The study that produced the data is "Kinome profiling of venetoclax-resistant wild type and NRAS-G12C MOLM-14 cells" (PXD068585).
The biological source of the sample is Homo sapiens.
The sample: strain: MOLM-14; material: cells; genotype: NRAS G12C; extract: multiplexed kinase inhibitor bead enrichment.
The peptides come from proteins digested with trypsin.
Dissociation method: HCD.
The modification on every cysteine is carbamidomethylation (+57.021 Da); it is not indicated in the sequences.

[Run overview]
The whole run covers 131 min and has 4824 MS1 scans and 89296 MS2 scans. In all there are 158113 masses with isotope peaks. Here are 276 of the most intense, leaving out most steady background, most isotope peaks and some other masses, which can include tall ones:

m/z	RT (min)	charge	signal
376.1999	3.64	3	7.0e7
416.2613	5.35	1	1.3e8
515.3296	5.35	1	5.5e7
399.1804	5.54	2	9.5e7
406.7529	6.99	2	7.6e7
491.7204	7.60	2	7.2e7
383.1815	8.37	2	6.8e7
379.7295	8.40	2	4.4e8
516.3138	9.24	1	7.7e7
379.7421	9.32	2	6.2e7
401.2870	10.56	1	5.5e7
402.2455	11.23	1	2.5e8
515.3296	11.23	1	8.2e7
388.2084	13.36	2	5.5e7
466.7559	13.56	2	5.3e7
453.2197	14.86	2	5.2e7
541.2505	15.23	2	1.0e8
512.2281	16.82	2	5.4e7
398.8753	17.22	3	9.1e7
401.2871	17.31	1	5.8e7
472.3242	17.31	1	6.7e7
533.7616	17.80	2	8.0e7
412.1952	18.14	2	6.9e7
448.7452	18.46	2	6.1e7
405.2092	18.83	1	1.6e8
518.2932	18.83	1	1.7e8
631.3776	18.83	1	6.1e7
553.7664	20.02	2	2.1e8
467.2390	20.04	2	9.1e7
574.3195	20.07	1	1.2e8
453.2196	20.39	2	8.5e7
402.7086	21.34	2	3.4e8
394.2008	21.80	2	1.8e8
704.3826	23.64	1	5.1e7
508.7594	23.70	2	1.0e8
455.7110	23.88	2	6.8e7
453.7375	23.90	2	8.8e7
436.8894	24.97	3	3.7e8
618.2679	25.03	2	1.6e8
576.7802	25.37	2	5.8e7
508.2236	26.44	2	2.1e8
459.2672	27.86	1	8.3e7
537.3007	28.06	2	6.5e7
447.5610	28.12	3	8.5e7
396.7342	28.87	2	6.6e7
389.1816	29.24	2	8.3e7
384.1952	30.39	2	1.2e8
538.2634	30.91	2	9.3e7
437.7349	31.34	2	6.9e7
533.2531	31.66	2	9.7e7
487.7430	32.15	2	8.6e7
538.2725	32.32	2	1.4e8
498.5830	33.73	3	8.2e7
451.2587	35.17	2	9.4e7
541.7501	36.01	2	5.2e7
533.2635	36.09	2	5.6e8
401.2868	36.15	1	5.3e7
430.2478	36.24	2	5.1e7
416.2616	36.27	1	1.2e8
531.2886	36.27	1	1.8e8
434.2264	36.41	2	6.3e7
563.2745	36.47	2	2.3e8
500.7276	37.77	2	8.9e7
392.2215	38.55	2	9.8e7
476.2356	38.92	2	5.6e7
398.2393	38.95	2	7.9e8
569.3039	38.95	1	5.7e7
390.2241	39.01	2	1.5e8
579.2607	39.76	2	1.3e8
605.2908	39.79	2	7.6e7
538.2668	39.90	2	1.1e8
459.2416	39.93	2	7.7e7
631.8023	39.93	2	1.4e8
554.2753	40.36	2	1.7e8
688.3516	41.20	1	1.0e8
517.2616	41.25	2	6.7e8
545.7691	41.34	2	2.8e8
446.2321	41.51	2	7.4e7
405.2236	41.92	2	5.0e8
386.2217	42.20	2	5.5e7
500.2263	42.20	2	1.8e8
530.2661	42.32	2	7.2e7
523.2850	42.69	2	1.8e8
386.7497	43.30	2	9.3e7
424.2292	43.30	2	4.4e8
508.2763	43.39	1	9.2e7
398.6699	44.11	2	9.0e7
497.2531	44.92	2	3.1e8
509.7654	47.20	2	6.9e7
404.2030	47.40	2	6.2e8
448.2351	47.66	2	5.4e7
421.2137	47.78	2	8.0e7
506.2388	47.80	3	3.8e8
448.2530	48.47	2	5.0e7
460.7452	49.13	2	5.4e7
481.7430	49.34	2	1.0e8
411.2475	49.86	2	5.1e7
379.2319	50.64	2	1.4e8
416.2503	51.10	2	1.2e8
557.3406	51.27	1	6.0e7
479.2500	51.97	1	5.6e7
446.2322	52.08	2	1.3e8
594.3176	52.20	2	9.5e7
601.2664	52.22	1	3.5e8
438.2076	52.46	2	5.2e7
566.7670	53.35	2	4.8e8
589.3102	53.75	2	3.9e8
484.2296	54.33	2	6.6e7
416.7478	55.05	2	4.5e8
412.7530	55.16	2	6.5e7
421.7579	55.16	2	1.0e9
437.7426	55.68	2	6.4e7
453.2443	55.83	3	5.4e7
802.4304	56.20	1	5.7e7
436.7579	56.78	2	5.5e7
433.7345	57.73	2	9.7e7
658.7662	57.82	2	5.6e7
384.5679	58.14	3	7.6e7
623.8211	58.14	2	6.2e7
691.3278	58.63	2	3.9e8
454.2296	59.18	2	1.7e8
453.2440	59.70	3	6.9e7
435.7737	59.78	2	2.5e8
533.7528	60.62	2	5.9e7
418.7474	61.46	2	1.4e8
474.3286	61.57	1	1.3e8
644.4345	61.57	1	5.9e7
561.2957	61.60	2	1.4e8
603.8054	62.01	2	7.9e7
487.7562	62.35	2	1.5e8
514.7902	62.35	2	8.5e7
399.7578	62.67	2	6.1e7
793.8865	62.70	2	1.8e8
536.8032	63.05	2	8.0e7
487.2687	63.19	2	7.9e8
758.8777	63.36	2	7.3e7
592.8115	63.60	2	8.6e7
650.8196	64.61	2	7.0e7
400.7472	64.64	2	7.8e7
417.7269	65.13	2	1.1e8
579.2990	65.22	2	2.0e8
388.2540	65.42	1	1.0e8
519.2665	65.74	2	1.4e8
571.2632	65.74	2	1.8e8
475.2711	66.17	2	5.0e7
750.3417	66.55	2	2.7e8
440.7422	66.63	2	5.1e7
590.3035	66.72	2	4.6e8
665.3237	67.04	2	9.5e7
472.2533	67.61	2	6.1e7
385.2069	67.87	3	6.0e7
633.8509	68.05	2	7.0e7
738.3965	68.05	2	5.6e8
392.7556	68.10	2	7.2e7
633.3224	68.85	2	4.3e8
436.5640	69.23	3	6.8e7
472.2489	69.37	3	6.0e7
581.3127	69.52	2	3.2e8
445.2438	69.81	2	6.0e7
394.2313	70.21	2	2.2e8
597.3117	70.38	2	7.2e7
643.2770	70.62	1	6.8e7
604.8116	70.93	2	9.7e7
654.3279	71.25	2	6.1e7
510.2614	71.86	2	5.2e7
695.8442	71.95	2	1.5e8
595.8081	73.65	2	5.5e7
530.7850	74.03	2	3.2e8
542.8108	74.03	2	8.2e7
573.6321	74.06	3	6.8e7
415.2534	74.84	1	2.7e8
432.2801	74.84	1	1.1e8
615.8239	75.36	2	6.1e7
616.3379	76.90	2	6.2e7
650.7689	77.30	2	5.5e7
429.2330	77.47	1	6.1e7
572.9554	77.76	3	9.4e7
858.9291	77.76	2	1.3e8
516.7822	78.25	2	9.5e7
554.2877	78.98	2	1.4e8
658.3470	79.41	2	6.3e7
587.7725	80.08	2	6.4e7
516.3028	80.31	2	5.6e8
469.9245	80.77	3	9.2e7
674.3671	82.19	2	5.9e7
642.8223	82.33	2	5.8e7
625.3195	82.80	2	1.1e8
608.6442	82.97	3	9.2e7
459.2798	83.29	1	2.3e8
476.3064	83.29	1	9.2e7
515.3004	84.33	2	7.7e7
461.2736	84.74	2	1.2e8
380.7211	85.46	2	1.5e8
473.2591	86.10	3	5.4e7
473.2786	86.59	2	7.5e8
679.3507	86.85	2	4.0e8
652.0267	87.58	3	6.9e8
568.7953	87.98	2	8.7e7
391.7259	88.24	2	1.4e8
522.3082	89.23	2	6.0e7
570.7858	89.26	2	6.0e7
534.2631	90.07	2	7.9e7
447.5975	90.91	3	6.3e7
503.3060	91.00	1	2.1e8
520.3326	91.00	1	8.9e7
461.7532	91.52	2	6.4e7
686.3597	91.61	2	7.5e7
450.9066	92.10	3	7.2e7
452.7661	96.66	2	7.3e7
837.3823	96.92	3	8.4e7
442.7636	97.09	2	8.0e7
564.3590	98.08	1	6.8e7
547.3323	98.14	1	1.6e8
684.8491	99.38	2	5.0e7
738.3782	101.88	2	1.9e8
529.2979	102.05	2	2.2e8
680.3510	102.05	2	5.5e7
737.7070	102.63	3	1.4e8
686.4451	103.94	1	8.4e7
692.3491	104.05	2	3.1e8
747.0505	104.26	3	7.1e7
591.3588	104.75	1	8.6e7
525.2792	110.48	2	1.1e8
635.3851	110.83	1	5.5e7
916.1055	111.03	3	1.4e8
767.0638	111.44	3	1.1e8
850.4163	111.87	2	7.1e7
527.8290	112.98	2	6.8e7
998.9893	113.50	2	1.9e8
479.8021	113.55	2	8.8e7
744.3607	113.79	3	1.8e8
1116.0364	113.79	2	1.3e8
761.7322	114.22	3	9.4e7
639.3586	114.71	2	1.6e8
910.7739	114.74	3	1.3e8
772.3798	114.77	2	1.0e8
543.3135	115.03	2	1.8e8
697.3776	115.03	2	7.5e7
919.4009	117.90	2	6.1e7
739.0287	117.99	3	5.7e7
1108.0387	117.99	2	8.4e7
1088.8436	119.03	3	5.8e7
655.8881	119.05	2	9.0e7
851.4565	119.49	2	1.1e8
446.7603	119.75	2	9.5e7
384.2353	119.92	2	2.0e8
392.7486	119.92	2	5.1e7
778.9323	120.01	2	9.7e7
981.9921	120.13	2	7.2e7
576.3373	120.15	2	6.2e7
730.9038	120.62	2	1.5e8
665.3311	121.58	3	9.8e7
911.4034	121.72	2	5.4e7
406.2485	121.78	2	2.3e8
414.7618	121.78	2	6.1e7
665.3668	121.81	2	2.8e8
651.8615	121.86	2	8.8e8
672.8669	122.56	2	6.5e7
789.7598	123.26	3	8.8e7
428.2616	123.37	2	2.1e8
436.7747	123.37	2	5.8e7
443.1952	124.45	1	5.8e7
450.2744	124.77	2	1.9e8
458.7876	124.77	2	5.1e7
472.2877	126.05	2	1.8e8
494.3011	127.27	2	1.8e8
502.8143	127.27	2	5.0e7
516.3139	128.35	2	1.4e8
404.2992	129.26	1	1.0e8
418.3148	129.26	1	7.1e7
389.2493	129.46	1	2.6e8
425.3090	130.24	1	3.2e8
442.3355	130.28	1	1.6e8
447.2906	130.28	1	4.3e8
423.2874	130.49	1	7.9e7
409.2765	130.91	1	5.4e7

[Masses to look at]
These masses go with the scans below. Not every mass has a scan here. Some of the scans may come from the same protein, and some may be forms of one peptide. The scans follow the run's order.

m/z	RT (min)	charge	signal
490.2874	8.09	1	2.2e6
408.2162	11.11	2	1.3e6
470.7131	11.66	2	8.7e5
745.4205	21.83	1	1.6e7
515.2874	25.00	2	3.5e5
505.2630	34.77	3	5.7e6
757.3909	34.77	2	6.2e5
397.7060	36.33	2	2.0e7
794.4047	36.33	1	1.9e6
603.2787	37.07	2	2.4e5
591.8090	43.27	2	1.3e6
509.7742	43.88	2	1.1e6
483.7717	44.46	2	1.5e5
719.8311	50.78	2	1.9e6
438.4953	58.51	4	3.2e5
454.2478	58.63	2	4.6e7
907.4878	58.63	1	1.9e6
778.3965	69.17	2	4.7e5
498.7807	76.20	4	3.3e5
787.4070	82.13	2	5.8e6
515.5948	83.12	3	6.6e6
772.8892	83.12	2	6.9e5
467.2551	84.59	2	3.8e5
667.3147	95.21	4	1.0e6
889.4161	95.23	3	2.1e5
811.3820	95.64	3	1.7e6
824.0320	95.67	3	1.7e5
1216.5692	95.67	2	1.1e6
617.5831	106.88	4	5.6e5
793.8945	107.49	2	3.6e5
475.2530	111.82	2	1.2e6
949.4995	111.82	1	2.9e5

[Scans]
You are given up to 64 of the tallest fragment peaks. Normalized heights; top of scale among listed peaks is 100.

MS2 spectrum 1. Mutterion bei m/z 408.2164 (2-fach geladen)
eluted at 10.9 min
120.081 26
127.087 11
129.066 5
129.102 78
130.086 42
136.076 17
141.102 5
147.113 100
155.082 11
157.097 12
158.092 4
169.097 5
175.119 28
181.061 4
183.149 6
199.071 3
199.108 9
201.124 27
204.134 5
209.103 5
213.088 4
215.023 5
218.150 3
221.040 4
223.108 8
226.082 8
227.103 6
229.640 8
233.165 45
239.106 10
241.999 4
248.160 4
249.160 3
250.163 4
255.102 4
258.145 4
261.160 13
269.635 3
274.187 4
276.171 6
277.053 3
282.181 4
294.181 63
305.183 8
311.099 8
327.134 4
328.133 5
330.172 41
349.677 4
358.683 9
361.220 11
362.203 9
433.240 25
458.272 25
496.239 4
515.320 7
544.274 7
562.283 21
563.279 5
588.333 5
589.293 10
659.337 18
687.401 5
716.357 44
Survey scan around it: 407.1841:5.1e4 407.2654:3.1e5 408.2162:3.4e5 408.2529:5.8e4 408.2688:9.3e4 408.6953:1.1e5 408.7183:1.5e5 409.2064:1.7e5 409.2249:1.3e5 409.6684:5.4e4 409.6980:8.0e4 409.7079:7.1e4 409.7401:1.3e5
Likeliest peptide: VGPEAGGTK
Probability correct: 99%
Peak assignments:
127.087,internal-GP-28
129.066,internal-AG
129.102,a2
130.086,y1-17
147.113,y1
155.082,internal-GP
157.097,b2
199.108,internal-PE-28
227.103,internal-PE
248.160,y2
305.183,y3
330.172,y7^2
349.677,y8-18^2
358.683,y8^2
362.203,y4
433.240,y5
544.274,y6-18
562.283,y6
659.337,y7
716.357,y8

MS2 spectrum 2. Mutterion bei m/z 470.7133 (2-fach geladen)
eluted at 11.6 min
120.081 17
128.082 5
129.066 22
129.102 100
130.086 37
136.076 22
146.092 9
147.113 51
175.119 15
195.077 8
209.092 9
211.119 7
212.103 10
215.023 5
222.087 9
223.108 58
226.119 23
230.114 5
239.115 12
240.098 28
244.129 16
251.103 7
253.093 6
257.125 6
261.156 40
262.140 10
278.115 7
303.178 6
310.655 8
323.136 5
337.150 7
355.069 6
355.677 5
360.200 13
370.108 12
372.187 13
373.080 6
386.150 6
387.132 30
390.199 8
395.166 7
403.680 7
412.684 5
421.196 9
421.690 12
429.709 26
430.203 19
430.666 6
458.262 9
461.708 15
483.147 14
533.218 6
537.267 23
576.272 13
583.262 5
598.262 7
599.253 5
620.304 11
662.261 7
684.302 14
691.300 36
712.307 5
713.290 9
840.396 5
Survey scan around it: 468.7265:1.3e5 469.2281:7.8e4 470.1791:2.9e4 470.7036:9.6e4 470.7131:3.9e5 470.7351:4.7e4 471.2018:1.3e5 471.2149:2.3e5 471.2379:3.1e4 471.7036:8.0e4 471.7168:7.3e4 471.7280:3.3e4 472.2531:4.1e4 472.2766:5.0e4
Likeliest peptide: QQM(ox)FENK
Probability correct: 99%
Peak assignments:
120.081,immonium F
129.102,y1-18
130.086,y1-17
147.113,y1
239.115,b2-18
240.098,b2-17
244.129,y2-17
257.125,b2
261.156,y2
372.187,y3-18
386.150,b3-18
387.132,b3-17
390.199,y3
461.708,prec-18^2
533.218,b4-18
537.267,y4
620.304,y5-64
662.261,b5-18
684.302,y5

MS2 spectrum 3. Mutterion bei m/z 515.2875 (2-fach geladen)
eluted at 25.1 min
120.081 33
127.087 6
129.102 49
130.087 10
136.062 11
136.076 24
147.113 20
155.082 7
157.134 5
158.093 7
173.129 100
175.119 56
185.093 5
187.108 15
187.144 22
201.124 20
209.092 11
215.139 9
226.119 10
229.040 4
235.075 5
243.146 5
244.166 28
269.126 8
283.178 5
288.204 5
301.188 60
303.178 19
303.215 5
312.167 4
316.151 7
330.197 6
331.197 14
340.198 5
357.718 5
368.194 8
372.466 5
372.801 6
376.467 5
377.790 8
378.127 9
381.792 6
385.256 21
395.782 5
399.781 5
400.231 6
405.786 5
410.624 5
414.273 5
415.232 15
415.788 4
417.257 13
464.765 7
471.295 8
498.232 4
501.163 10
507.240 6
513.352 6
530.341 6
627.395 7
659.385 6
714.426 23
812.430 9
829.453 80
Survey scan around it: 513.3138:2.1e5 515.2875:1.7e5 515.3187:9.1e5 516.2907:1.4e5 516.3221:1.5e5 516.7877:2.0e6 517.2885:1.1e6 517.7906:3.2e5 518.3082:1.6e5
Likeliest peptide: TVDSNKPIR
Probability correct: 99%
Peak assignments:
158.093,y1-17
173.129,a2
175.119,y1
201.124,b2
243.146,internal-NK
288.204,y2
316.151,b3
340.198,internal-NKP
357.718,y6^2
385.256,y3
415.232,y7^2
464.765,y8^2
513.352,y4
627.395,y5
714.426,y6
812.430,y7-17
829.453,y7

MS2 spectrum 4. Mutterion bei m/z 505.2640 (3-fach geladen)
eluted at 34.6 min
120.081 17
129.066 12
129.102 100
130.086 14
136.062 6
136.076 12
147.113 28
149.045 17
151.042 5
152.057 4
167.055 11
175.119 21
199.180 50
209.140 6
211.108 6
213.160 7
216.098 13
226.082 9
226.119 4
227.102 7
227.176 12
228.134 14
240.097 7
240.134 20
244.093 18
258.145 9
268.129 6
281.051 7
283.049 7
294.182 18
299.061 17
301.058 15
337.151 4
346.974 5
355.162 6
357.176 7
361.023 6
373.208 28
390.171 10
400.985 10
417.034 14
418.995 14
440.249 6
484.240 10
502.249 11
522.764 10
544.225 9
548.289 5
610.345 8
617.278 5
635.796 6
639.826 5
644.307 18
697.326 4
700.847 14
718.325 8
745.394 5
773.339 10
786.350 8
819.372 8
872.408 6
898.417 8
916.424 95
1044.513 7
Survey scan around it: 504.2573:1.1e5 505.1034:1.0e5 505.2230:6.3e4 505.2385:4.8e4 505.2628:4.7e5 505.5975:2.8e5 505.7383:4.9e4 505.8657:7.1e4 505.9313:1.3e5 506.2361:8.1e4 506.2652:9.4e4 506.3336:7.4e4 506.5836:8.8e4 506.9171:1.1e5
Likeliest peptide: ILNEKPTTDEPEK
Probability correct: 99%
Peak assignments:
129.102,y1-18
130.086,y1-17
147.113,y1
199.180,a2
227.176,b2
258.145,y2-18
357.176,internal-LNE
373.208,y3
440.249,b8-18^2
484.240,y4-18
502.249,y4
522.764,y9^2
544.225,internal-PTTDE
617.278,y5
635.796,y11-17^2
644.307,y11^2
700.847,y12^2
718.325,y6
819.372,y7
898.417,y8-18
916.424,y8
1044.513,y9

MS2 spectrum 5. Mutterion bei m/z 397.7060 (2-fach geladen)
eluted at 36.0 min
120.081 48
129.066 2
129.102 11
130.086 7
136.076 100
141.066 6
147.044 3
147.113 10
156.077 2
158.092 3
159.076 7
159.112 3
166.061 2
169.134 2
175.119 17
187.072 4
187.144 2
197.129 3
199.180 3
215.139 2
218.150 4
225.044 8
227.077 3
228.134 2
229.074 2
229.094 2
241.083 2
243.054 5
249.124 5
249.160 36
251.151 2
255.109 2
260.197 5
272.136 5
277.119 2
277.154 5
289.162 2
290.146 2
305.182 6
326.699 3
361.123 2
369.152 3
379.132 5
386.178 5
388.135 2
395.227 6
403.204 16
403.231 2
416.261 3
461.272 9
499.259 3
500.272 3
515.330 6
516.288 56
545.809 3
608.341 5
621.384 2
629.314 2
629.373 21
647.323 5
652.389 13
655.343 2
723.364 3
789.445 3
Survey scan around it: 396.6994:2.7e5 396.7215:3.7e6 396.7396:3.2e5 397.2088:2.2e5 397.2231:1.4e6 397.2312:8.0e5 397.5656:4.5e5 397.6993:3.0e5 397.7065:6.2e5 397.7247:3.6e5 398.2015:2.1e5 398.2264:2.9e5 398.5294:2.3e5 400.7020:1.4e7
Likeliest peptide: ADFGVSAK
Probability correct: 85%
Peak assignments:
120.081,immonium F
129.102,y1-18
130.086,y1-17
147.113,y1
159.076,a2
187.072,b2
218.150,y2
305.182,y3
461.272,y5
608.341,y6
723.364,y7

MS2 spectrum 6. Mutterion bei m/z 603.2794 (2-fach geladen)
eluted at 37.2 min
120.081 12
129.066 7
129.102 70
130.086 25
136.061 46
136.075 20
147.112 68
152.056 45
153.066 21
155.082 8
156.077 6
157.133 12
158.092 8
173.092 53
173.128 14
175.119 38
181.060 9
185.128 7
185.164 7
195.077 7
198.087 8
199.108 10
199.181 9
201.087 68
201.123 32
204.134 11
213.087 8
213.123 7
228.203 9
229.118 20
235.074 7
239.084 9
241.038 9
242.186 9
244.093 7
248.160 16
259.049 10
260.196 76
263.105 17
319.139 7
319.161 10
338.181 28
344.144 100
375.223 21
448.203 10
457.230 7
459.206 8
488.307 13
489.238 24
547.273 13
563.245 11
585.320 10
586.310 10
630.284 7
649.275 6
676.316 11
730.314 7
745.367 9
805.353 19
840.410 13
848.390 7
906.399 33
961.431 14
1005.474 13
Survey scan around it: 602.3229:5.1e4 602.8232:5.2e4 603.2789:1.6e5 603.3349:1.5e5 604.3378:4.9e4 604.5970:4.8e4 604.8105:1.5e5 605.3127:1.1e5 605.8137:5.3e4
Likeliest peptide: AEVTEEVEDGK
Probability correct: 99%
Peak assignments:
129.102,y1-18
130.086,y1-17
147.112,y1
173.092,a2
201.087,b2
204.134,y2
319.161,y3
344.144,internal-VED
448.203,y4
459.206,internal-EVTE
547.273,y5
676.316,y6
805.353,y7
906.399,y8
1005.474,y9

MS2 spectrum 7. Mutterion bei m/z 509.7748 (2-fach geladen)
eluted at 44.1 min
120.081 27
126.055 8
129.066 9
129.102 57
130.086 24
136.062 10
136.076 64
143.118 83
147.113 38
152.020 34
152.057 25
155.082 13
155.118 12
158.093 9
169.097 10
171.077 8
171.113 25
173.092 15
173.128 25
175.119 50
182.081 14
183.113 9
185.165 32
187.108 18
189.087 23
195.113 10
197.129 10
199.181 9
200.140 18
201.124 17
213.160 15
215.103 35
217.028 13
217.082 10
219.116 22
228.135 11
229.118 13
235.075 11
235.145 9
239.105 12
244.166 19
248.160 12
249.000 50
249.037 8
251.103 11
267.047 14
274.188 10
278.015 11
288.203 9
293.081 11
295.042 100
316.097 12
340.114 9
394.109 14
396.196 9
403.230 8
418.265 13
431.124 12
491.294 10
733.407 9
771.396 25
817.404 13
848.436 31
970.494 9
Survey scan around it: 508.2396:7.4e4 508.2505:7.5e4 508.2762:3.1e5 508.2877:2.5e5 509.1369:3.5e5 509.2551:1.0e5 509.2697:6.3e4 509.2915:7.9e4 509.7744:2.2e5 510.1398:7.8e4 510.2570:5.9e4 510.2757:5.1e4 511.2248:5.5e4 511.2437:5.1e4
Likeliest peptide: AVDSEVGLTK
Probability correct: 80%
Peak assignments:
129.102,y1-18
130.086,y1-17
143.118,a2
147.113,y1
171.113,b2
248.160,y2
418.265,y4
733.407,y7
848.436,y8

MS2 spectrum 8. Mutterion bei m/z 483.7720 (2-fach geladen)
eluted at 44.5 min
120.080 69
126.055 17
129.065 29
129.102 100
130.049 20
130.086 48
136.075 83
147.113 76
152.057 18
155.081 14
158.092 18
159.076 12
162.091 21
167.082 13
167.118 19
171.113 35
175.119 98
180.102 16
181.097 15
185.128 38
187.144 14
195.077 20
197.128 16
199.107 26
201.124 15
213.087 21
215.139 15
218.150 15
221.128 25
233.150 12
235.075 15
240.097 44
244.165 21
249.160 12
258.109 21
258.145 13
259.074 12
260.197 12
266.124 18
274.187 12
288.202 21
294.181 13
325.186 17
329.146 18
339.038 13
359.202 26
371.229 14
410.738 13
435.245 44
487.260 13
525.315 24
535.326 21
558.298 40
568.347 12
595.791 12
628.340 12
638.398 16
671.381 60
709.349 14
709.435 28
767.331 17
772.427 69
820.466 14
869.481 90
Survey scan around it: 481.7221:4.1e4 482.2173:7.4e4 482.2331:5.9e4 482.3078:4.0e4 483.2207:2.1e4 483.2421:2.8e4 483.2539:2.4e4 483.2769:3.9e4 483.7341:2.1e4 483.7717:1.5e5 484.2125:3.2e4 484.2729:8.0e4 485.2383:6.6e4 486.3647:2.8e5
Likeliest peptide: PPTLAQPSR
Probability correct: 99%
Peak assignments:
158.092,y1-17
167.118,a2
175.119,y1
359.202,y3
435.245,y8^2
487.260,y4
558.298,y5
671.381,y6
772.427,y7
869.481,y8

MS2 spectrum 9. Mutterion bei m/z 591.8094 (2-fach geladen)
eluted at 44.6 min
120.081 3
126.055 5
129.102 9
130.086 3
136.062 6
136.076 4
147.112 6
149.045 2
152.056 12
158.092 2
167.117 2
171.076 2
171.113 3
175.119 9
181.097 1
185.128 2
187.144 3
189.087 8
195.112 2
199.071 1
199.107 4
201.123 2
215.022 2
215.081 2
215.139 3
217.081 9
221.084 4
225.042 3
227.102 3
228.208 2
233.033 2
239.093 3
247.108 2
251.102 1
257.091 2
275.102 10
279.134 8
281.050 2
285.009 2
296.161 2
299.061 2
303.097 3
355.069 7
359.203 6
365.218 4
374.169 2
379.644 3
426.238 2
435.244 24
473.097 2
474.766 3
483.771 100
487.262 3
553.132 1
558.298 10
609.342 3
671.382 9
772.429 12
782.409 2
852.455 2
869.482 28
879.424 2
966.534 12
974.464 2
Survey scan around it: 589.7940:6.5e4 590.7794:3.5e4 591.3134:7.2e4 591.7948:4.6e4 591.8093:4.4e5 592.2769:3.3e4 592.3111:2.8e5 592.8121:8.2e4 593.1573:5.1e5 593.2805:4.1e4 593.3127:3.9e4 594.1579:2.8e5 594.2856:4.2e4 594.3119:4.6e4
Compared with scan 8, this peptide measures about 216.07 Da heavier. The peaks in common include scan 8's y1, y3, y4, y5, y6, y7, y8 and y8^2.
Likeliest peptide: SEPPTLAQPSR
Probability correct: 99%
Peak assignments:
158.092,y1-17
167.117,internal-PP-28
171.113,internal-PT-28
175.119,y1
181.097,internal-PT-18
185.128,internal-LA
187.144,internal-TL-28
189.087,a2
195.112,internal-PP
199.071,b2-18
199.107,internal-PT
215.139,internal-TL
217.081,b2
227.102,internal-EP
296.161,internal-PPT
359.203,y3
426.238,y8-18^2
435.244,y8^2
474.766,y9-18^2
483.771,y9^2
487.262,y4
558.298,y5
671.382,y6
772.429,y7
852.455,y8-17
869.482,y8
966.534,y9

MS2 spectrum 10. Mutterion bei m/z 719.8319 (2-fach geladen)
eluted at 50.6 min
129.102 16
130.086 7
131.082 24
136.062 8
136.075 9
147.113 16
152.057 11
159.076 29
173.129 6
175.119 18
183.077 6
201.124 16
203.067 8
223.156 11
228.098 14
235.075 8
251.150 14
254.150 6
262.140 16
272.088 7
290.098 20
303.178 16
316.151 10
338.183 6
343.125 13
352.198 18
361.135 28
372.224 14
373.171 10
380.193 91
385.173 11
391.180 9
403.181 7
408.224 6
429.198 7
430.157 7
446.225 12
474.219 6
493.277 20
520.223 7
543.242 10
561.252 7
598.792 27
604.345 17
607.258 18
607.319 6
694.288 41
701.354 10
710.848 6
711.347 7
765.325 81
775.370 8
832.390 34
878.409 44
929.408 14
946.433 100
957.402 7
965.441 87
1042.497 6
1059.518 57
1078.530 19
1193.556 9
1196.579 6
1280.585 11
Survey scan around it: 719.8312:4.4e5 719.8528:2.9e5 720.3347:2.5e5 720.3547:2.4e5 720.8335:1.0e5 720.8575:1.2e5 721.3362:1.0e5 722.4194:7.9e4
Likeliest peptide: ASSDLSIASSEEDK
Probability correct: 99%
Peak assignments:
129.102,y1-18
130.086,y1-17
131.082,a2
147.113,y1
159.076,b2
173.129,internal-LS-28
201.124,internal-LS
203.067,internal-SD
228.098,b3-18
262.140,y2
272.088,internal-SSD-18
290.098,internal-SSD
316.151,internal-SDL
343.125,b4-18
361.135,b4
373.171,y3-18
391.180,y3
403.181,internal-SSDL
446.225,a5
474.219,b5
520.223,y4
543.242,b6-18
561.252,b6
607.258,y5
694.288,y6
765.325,y7
878.409,y8
965.441,y9
1078.530,y10
1193.556,y11
1280.585,y12

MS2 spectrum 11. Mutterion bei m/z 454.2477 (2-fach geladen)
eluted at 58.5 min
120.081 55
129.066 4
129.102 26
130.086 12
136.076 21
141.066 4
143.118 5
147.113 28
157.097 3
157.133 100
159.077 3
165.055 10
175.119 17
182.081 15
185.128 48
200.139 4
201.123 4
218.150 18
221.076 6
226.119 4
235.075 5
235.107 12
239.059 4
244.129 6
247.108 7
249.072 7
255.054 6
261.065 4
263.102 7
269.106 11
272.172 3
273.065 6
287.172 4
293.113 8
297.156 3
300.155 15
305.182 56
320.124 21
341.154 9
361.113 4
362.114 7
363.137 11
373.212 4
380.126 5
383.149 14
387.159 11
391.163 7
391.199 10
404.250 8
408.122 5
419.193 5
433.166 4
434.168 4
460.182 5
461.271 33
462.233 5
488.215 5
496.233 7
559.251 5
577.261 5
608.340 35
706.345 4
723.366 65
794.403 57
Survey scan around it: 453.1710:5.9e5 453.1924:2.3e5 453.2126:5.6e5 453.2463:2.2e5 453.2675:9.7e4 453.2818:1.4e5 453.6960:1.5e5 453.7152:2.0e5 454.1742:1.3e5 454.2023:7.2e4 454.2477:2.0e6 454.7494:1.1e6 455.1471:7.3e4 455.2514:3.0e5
Compared with scan 5, the neutral mass is about 113.08 Da heavier. The peaks in common include scan 5's y1, y2, y3, y5, y6 and y7. Shifted by that mass: that scan's b2 to 300.155 (b3 here).
Likeliest peptide: LADFGVSAK
Probability correct: 99%
Peak assignments:
120.081,immonium F
129.102,y1-18
130.086,y1-17
141.066,internal-SA-18
147.113,y1
157.097,internal-GV
157.133,a2
159.077,internal-SA
185.128,b2
200.139,y2-18
201.123,y2-17
218.150,y2
226.119,internal-GVS-18
235.107,internal-DF-28
244.129,internal-GVS
263.102,internal-DF
287.172,y3-18
300.155,b3
305.182,y3
320.124,internal-DFG
391.163,internal-ADFG
391.199,internal-FGVS
404.250,y4
419.193,internal-DFGV
461.271,y5
608.340,y6
706.345,y7-17
723.366,y7
794.403,y8

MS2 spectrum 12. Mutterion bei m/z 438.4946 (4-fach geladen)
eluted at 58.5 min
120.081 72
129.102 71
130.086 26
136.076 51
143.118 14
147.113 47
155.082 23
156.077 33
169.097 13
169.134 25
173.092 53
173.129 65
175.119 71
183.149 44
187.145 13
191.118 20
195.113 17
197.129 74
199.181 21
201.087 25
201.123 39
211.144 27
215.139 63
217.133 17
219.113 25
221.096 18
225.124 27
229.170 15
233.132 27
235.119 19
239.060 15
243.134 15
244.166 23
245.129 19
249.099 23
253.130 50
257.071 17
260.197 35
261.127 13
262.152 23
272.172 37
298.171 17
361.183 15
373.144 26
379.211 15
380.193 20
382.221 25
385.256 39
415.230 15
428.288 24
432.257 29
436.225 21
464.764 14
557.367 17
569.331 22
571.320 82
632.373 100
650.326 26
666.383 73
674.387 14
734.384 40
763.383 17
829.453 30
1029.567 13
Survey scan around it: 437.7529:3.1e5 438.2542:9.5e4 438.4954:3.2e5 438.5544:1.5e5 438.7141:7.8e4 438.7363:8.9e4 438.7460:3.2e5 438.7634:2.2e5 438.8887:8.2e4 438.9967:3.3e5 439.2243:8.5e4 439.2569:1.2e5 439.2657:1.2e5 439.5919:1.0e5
Relative to scan 3, this peptide measures about 721.39 Da heavier. The peaks in common include scan 3's y1, y3, y7, y7^2 and y8^2.
Likeliest peptide: LQHPFVTVDSNKPIR
Probability correct: 80%
Peak assignments:
120.081,immonium F
175.119,y1
225.124,b2-17
379.211,b3
385.256,y3
415.230,y7^2
464.764,y8^2
829.453,y7
1029.567,y9

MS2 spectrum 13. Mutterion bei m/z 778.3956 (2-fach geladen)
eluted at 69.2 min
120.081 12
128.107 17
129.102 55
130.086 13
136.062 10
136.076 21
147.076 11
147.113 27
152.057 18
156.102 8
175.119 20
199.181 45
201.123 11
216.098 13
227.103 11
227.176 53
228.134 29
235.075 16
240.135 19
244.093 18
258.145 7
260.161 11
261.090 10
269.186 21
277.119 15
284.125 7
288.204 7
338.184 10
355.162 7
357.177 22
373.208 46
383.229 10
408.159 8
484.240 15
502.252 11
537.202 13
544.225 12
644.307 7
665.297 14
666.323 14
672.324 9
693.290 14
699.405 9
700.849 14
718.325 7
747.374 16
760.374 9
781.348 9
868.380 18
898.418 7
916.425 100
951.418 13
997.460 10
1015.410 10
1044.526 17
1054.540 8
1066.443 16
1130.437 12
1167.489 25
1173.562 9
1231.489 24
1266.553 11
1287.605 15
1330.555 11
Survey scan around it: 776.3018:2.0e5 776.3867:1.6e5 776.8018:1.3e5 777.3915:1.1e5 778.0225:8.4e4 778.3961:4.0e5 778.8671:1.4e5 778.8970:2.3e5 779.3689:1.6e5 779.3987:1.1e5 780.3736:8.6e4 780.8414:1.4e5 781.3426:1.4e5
Against scan 4, this peptide measures about 42.01 Da heavier. Recurring here: that scan's y1, y3, y4, y6, y8, y9, y11^2 and y12^2. Moved by the same mass: that scan's b2 to 269.186.
Likeliest peptide: (ac)-ILNEKPTTDEPEK
Probability correct: 90%
Peak assignments:
128.107,a1
129.102,y1-18
130.086,y1-17
147.113,y1
156.102,b1
258.145,y2-18
269.186,b2
357.177,internal-LNE
373.208,y3
383.229,b3
484.240,y4-18
502.252,y4
544.225,internal-PTTDE
644.307,y11^2
700.849,y12^2
718.325,y6
898.418,y8-18
916.425,y8
1044.526,y9
1054.540,b9
1173.562,y10
1287.605,y11

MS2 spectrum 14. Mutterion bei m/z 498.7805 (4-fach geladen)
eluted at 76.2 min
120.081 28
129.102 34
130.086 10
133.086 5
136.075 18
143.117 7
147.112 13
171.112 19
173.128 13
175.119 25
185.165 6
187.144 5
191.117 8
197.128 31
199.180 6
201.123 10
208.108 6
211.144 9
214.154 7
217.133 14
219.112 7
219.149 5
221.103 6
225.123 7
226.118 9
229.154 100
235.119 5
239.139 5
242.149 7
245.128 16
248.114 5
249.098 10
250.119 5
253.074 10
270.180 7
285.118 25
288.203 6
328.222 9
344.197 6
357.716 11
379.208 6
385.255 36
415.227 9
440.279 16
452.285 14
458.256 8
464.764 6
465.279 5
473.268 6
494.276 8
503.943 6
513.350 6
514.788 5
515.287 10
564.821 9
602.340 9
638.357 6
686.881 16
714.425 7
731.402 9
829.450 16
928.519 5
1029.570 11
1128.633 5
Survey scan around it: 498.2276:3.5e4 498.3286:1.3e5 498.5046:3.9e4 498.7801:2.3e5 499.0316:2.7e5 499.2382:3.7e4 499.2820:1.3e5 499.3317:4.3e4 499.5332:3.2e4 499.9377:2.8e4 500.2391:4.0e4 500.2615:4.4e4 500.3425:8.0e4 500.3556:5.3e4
Against scan 3, the neutral mass is about 962.53 Da heavier. Recurring here: scan 3's y2, y3, y4, y6, y6^2, y7, y7^2 and y8^2.
Likeliest peptide: QLLQHPFVTVDSNKPIR
Probability correct: 99%
Peak assignments:
120.081,immonium F
175.119,y1
214.154,a2
225.123,b2-17
242.149,b2
288.203,y2
344.197,internal-PFV
357.716,y6^2
379.208,internal-LQH
385.255,y3
415.227,y7^2
458.256,y12^3
464.764,y8^2
465.279,b4-18
473.268,b8-18^2
494.276,prec-18^4
503.943,y13^3
513.350,y4
515.287,y9^2
564.821,y10^2
602.340,b5-18
638.357,y11^2
686.881,y12^2
714.425,y6
829.450,y7
928.519,y8
1029.570,y9
1128.633,y10

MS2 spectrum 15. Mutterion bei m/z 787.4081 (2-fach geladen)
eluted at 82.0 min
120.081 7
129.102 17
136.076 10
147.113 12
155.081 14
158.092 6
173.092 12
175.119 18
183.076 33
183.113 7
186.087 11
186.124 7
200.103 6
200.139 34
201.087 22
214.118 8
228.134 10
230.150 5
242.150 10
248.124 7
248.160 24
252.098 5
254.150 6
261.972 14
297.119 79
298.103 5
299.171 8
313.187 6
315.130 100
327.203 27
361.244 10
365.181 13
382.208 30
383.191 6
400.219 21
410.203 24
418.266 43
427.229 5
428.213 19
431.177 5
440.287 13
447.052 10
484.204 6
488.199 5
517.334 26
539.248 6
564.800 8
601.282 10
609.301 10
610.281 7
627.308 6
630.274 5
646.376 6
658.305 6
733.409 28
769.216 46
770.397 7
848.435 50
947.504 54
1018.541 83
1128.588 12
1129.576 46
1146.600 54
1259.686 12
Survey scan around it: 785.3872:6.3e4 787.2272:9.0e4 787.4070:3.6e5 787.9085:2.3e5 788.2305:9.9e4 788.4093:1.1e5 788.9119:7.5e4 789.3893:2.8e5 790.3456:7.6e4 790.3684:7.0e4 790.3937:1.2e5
Likeliest peptide: EANIQAVDSEVGLTK
Probability correct: 99%
Peak assignments:
129.102,y1-18
147.113,y1
158.092,internal-AN-28
173.092,a2
183.076,b2-18
186.087,internal-AN
200.103,internal-QA
200.139,internal-NI-28
201.087,b2
228.134,internal-NI
230.150,y2-18
242.150,internal-IQ
248.160,y2
297.119,b3-18
298.103,b3-17
299.171,internal-ANI
313.187,internal-IQA
315.130,b3
361.244,y3
400.219,a4
410.203,b4-18
418.266,y4
427.229,internal-ANIQ
428.213,b4
431.177,internal-VDSE
517.334,y5
539.248,b5-17
564.800,y11-18^2
609.301,b6-18
610.281,b6-17
627.308,b6
646.376,y6
733.409,y7
848.435,y8
947.504,y9
1018.541,y10
1128.588,y11-18
1129.576,y11-17
1146.600,y11
1259.686,y12

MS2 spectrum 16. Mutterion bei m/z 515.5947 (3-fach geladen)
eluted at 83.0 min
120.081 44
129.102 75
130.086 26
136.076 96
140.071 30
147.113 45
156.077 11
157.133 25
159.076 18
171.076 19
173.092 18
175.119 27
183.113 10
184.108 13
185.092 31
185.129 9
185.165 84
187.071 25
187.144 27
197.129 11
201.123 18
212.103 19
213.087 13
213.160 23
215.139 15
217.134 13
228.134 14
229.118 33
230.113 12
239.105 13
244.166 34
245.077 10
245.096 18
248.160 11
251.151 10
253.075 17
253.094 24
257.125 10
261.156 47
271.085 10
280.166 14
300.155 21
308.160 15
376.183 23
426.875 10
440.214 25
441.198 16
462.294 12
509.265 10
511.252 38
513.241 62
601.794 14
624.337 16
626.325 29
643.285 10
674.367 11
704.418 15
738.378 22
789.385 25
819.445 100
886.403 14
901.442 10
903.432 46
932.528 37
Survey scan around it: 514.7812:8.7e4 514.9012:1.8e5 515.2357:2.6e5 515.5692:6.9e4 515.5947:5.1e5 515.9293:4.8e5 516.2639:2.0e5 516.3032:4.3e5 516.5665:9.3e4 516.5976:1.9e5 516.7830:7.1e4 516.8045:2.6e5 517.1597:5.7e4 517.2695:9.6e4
Likeliest peptide: QTLDALNYLHDNK
Probability correct: 99%
Peak assignments:
129.102,y1-18
130.086,y1-17
136.076,immonium Y
147.113,y1
212.103,b2-18
213.087,b2-17
230.113,b2
257.125,y4^2
261.156,y2
300.155,internal-LDA
376.183,y3
440.214,b4-18
441.198,b4-17
511.252,b5-18
513.241,y4
601.794,y10^2
624.337,b6-18
626.325,y5
738.378,b7-18
789.385,y6
886.403,y7-17
901.442,b8-18
903.432,y7
Probable second peptide in the scan: VLDELTLTK (2+, m/z 516.30): b2 213.160, y2 248.160, y4 462.294, y6 704.418, y7 819.445, y8 932.528

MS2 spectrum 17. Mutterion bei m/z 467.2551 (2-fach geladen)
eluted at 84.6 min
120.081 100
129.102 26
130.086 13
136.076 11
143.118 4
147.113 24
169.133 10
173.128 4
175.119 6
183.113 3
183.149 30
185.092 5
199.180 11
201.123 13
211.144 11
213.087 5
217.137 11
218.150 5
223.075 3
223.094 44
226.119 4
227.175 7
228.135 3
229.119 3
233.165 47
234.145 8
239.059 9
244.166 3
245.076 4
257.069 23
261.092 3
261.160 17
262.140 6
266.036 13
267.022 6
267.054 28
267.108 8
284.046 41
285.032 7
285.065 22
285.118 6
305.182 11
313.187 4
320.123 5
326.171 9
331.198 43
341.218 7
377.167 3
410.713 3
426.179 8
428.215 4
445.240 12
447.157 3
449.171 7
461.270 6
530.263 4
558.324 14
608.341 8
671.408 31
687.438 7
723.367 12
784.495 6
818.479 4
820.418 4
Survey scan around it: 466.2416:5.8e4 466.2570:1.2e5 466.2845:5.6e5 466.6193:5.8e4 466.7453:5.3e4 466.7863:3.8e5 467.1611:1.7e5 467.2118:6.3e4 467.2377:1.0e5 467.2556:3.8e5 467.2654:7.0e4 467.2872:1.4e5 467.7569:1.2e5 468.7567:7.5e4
Likeliest peptide: unassigned

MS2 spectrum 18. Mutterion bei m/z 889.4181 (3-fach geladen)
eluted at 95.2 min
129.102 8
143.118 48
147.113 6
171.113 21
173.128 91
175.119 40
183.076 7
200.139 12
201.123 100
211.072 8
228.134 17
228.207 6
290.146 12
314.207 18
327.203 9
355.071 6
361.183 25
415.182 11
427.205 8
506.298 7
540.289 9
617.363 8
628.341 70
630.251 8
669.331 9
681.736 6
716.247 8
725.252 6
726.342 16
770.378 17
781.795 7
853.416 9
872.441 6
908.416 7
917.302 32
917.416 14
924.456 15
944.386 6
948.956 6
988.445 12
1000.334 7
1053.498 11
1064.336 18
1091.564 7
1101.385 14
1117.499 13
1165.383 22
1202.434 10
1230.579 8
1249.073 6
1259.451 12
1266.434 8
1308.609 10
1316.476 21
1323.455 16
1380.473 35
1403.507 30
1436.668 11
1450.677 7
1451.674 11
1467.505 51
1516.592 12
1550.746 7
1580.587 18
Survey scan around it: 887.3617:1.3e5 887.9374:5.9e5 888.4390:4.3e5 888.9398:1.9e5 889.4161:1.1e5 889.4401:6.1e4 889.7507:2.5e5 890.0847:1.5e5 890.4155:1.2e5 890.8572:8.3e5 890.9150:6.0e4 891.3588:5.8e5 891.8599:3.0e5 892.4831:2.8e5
Likeliest peptide: AVEDINEHITDAQLEAM(ox)TELHDR
Probability correct: 99%
Peak assignments:
143.118,a2
171.113,b2
175.119,y1
290.146,y2
415.182,b4
427.205,y3
540.289,y4
669.331,y5
770.378,y6
853.416,y7-64
908.416,b8
917.416,y7
924.456,y8-64
988.445,y8
1053.498,y9-64
1117.499,y9
1230.579,y10
1308.609,b12
1436.668,b13

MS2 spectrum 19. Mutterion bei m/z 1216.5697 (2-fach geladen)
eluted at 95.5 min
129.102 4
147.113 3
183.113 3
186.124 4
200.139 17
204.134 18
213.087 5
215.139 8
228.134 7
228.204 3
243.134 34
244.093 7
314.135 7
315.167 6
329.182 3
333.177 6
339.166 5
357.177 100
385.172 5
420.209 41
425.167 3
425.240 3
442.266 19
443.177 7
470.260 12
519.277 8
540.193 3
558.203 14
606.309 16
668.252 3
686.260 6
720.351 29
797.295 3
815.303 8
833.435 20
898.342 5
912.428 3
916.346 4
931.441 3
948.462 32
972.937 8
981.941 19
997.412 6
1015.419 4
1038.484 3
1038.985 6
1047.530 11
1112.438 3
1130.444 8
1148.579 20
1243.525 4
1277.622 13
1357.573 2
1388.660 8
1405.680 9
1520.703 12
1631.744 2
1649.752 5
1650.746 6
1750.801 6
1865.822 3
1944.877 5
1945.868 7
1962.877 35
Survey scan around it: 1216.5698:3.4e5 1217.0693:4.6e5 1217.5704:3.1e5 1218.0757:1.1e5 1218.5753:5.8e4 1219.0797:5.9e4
Likeliest peptide: LENLPDTEDQETVDINSVSEGK
Probability correct: 99%
Peak assignments:
129.102,y1-18
147.113,y1
186.124,y2-18
200.139,internal-NL-28
204.134,y2
213.087,internal-PD
215.139,a2
228.134,internal-NL
243.134,b2
244.093,internal-EN
314.135,internal-PDT
315.167,y3-18
329.182,a3
333.177,y3
339.166,b3-18
357.177,b3
420.209,y4
442.266,a4
443.177,internal-PDTE
470.260,b4
519.277,y5
558.203,internal-PDTED
606.309,y6
686.260,internal-PDTEDQ
720.351,y7
833.435,y8
912.428,b8
931.441,y9-17
948.462,y9
972.937,y18-18^2
981.941,y18^2
1038.484,y19^2
1038.985,y19^2 M+1
1047.530,y10
1148.579,y11
1277.622,y12
1388.660,y13-17
1405.680,y13
1520.703,y14
1631.744,y15-18
1649.752,y15
1650.746,y15 M+1
1750.801,y16
1865.822,y17
1944.877,y18-18
1945.868,y18-18 M+1
1962.877,y18

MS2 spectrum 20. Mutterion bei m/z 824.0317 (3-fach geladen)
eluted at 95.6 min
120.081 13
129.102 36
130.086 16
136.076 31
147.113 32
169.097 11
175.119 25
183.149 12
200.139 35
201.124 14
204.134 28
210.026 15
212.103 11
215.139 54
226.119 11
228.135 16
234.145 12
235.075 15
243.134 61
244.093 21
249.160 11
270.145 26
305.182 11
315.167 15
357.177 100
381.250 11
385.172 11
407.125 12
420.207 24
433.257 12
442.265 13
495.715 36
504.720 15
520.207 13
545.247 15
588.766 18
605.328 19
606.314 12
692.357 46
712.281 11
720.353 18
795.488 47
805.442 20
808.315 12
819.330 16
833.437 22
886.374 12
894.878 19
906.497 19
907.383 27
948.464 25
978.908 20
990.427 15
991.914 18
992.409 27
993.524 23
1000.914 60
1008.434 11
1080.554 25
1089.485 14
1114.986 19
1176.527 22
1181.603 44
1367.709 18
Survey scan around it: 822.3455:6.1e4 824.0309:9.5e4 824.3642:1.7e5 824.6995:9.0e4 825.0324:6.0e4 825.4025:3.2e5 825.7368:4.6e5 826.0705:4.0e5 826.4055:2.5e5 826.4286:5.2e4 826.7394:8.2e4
Against scan 19, this peptide measures about 37.95 Da heavier. Recurring here: scan 19's b3, y1, y2, y4, y6, y7, y8 and y9. Moved by the same mass, divided by the ion's charge: scan 19's y18^2 to 1000.914.
Likeliest peptide: LENLPDTEDQETVDINSVSEGK plus a calcium ion in place of two protons (+37.947 Da), site not determined
Probability correct: 90%
Peak assignments:
129.102,y1-18
130.086,y1-17
147.113,y1
204.134,y2
215.139,a2
243.134,b2
315.167,y3-18
357.177,b3
420.207,y4
606.314,y6
720.353,y7
833.437,y8
894.878,y16^2
948.464,y9
991.914,y18-18^2
992.409,y18-17^2
1000.914,y18^2

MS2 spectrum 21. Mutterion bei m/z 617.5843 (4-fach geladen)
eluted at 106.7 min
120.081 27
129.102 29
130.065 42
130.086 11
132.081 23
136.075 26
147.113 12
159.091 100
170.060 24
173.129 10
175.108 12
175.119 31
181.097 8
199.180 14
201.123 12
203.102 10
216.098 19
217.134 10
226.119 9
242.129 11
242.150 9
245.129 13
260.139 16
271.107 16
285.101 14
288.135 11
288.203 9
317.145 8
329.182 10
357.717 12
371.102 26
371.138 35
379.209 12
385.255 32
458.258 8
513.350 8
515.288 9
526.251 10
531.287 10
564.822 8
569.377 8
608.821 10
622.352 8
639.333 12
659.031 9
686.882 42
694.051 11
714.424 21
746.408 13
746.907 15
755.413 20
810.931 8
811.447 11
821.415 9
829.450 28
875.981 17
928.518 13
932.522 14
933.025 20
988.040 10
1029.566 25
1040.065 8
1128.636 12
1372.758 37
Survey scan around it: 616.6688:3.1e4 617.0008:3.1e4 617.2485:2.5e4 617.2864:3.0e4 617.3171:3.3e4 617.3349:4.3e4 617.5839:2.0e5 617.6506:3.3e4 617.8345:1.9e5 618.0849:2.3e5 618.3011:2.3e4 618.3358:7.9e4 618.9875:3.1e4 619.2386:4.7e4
Compared with scan 14, this peptide measures about 475.22 Da heavier. The peaks in common include scan 14's y7, y8, y9, y9^2, y10, y10^2, y12^2 and y12^3. Shifted by that mass, divided by the ion's charge: scan 14's y11^2 to 875.981 (y15^2 here).
Likeliest peptide: WTTSQLLQHPFVTVDSNKPIR
Probability correct: 99%
Peak assignments:
120.081,immonium F
159.091,immonium W
173.129,internal-VT-28
175.108,internal-TT-28
175.119,y1
201.123,internal-VT
203.102,internal-TT
216.098,internal-SQ
217.134,internal-PF-28
242.150,internal-QL
245.129,internal-PF
260.139,a2
288.135,b2
288.203,y2
317.145,internal-TSQ
329.182,internal-SQL
357.717,y6^2
379.209,internal-LQH
385.255,y3
458.258,y12^3
513.350,y4
515.288,y9^2
564.822,y10^2
686.882,y12^2
714.424,y6
746.408,y13-18^2
746.907,y13-18^2 M+1
755.413,y13^2
810.931,b14-18^2
811.447,y7-18
829.450,y7
875.981,y15^2
928.518,y8
932.522,y16^2
933.025,y16^2 M+1
988.040,y17-17^2
1029.566,y9
1040.065,y18^2
1128.636,y10
1372.758,y12

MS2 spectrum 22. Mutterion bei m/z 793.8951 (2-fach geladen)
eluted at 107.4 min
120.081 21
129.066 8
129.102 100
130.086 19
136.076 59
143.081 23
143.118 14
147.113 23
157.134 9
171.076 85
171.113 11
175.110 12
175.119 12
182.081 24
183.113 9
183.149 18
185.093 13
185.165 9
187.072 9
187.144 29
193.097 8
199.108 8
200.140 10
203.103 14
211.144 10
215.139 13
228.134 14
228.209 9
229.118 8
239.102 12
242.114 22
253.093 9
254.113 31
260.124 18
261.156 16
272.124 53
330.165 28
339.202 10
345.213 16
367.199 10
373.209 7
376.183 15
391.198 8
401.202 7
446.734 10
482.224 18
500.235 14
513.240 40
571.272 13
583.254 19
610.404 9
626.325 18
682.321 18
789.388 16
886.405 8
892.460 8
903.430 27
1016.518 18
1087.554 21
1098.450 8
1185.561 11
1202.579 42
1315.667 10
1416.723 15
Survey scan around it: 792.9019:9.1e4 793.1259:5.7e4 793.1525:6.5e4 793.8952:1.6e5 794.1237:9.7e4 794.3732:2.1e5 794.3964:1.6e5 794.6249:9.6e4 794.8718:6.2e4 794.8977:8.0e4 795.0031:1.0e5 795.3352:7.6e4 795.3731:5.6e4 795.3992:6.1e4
Relative to scan 16, the neutral mass is about 42.01 Da heavier. The peaks in common include that scan's y1, y2, y3, y4, y5, y6 and y7. Moved by the same mass: that scan's b2 to 272.124.
Likeliest peptide: (ac)-QTLDALNYLHDNK
Probability correct: 90%
Peak assignments:
129.102,y1-18
130.086,y1-17
136.076,immonium Y
143.081,a1
147.113,y1
171.076,b1
187.072,internal-DA
187.144,internal-TL-28
200.140,internal-LN-28
215.139,internal-TL
228.134,internal-LN
229.118,internal-LD
253.093,internal-HD
254.113,b2-18
261.156,y2
272.124,b2
330.165,internal-TLD
367.199,b3-18
376.183,y3
391.198,internal-LNY
401.202,internal-TLDA
482.224,b4-18
500.235,b4
513.240,y4
571.272,b5
626.325,y5
789.388,y6
886.405,y7-17
903.430,y7
1016.518,y8
1087.554,y9
1185.561,y10-17
1202.579,y10
1315.667,y11
1416.723,y12

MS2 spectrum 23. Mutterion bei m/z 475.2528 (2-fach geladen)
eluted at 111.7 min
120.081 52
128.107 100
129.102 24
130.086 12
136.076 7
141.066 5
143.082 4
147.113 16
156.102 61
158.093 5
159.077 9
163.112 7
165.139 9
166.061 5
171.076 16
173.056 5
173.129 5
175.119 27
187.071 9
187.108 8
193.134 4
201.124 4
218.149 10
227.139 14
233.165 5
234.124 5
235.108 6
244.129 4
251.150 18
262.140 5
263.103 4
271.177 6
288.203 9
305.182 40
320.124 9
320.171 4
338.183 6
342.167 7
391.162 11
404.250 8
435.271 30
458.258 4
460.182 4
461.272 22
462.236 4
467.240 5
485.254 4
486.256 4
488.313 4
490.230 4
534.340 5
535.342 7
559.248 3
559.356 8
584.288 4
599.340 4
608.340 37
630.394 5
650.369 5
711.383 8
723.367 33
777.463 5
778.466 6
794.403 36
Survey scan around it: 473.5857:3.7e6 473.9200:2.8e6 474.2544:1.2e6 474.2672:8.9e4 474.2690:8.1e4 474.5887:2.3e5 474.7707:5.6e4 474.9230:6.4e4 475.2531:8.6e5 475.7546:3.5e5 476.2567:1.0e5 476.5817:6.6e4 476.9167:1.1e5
Compared with scan 11, this peptide measures about 42.01 Da heavier. The peaks in common include scan 11's y1, y2, y3, y4, y5, y6, y7 and y8. Shifted by that mass: that scan's b2 to 227.139, b3 to 342.167.
Likeliest peptide: (ac)-LADFGVSAK
Probability correct: 90%
Peak assignments:
120.081,immonium F
128.107,a1
129.102,y1-18
130.086,y1-17
141.066,internal-SA-18
147.113,y1
156.102,b1
159.077,internal-SA
187.071,internal-AD
187.108,internal-VS
201.124,y2-17
218.149,y2
227.139,b2
235.108,internal-DF-28
244.129,internal-GVS
263.103,internal-DF
305.182,y3
320.124,internal-DFG
342.167,b3
391.162,internal-ADFG
404.250,y4
461.272,y5
608.340,y6
723.367,y7
794.403,y8

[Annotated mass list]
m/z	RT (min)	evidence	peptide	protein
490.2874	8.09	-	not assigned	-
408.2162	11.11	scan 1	VGPEAGGTK	SLK
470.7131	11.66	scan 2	QQM(ox)FENK	SLK
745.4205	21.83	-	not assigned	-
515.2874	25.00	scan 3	TVDSNKPIR	SLK
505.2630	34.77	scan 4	ILNEKPTTDEPEK	SLK
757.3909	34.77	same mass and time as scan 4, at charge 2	ILNEKPTTDEPEK	SLK
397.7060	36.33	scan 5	ADFGVSAK	SLK (or a close relative)
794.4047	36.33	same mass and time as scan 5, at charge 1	ADFGVSAK	SLK (or a close relative)
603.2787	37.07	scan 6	AEVTEEVEDGK	SLK
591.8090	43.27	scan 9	SEPPTLAQPSR	SLK
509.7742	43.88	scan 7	AVDSEVGLTK (uncertain)	SLK, if the peptide is right
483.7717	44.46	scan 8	PPTLAQPSR	SLK
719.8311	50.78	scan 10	ASSDLSIASSEEDK	SLK
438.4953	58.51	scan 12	LQHPFVTVDSNKPIR (uncertain)	SLK, if the peptide is right
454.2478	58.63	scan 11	LADFGVSAK	SLK (or a close relative)
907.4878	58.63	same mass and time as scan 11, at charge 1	LADFGVSAK	SLK (or a close relative)
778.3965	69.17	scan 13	(ac)-ILNEKPTTDEPEK	SLK
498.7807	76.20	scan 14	QLLQHPFVTVDSNKPIR	SLK
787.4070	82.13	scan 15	EANIQAVDSEVGLTK	SLK
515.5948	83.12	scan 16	QTLDALNYLHDNK	SLK
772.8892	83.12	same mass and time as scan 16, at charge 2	QTLDALNYLHDNK	SLK
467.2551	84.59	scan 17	not assigned	-
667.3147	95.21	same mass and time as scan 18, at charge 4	AVEDINEHITDAQLEAM(ox)TELHDR	SLK
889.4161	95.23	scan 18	AVEDINEHITDAQLEAM(ox)TELHDR	SLK
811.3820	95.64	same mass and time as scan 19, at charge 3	LENLPDTEDQETVDINSVSEGK	SLK
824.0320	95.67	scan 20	LENLPDTEDQETVDINSVSEGK with a calcium ion in place of two protons (+37.947 Da); the site is not settled	SLK
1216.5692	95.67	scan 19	LENLPDTEDQETVDINSVSEGK	SLK
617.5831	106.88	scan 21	WTTSQLLQHPFVTVDSNKPIR	SLK
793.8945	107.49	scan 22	(ac)-QTLDALNYLHDNK	SLK
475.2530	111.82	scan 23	(ac)-LADFGVSAK	SLK (or a close relative)
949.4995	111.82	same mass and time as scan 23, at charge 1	(ac)-LADFGVSAK	SLK (or a close relative)

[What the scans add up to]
- Scans 1, 2, 3, 4, 5, 6, 8, 9, 10, 11, 13, 14, 15, 16, 18, 19, 20, 21, 22 and 23: 16 peptides of STE20-like serine/threonine-protein kinase (SLK, Q9H2G2). These scans cover residues 138-150, 171-179, 250-260, 281-301, 309-319, 339-352, 380-415, 430-451, 478-484, 510-524 and 590-598 of its 1235 residues. 2 of the peptides could also come from a close relative. Scans 7 and 12 may belong here too.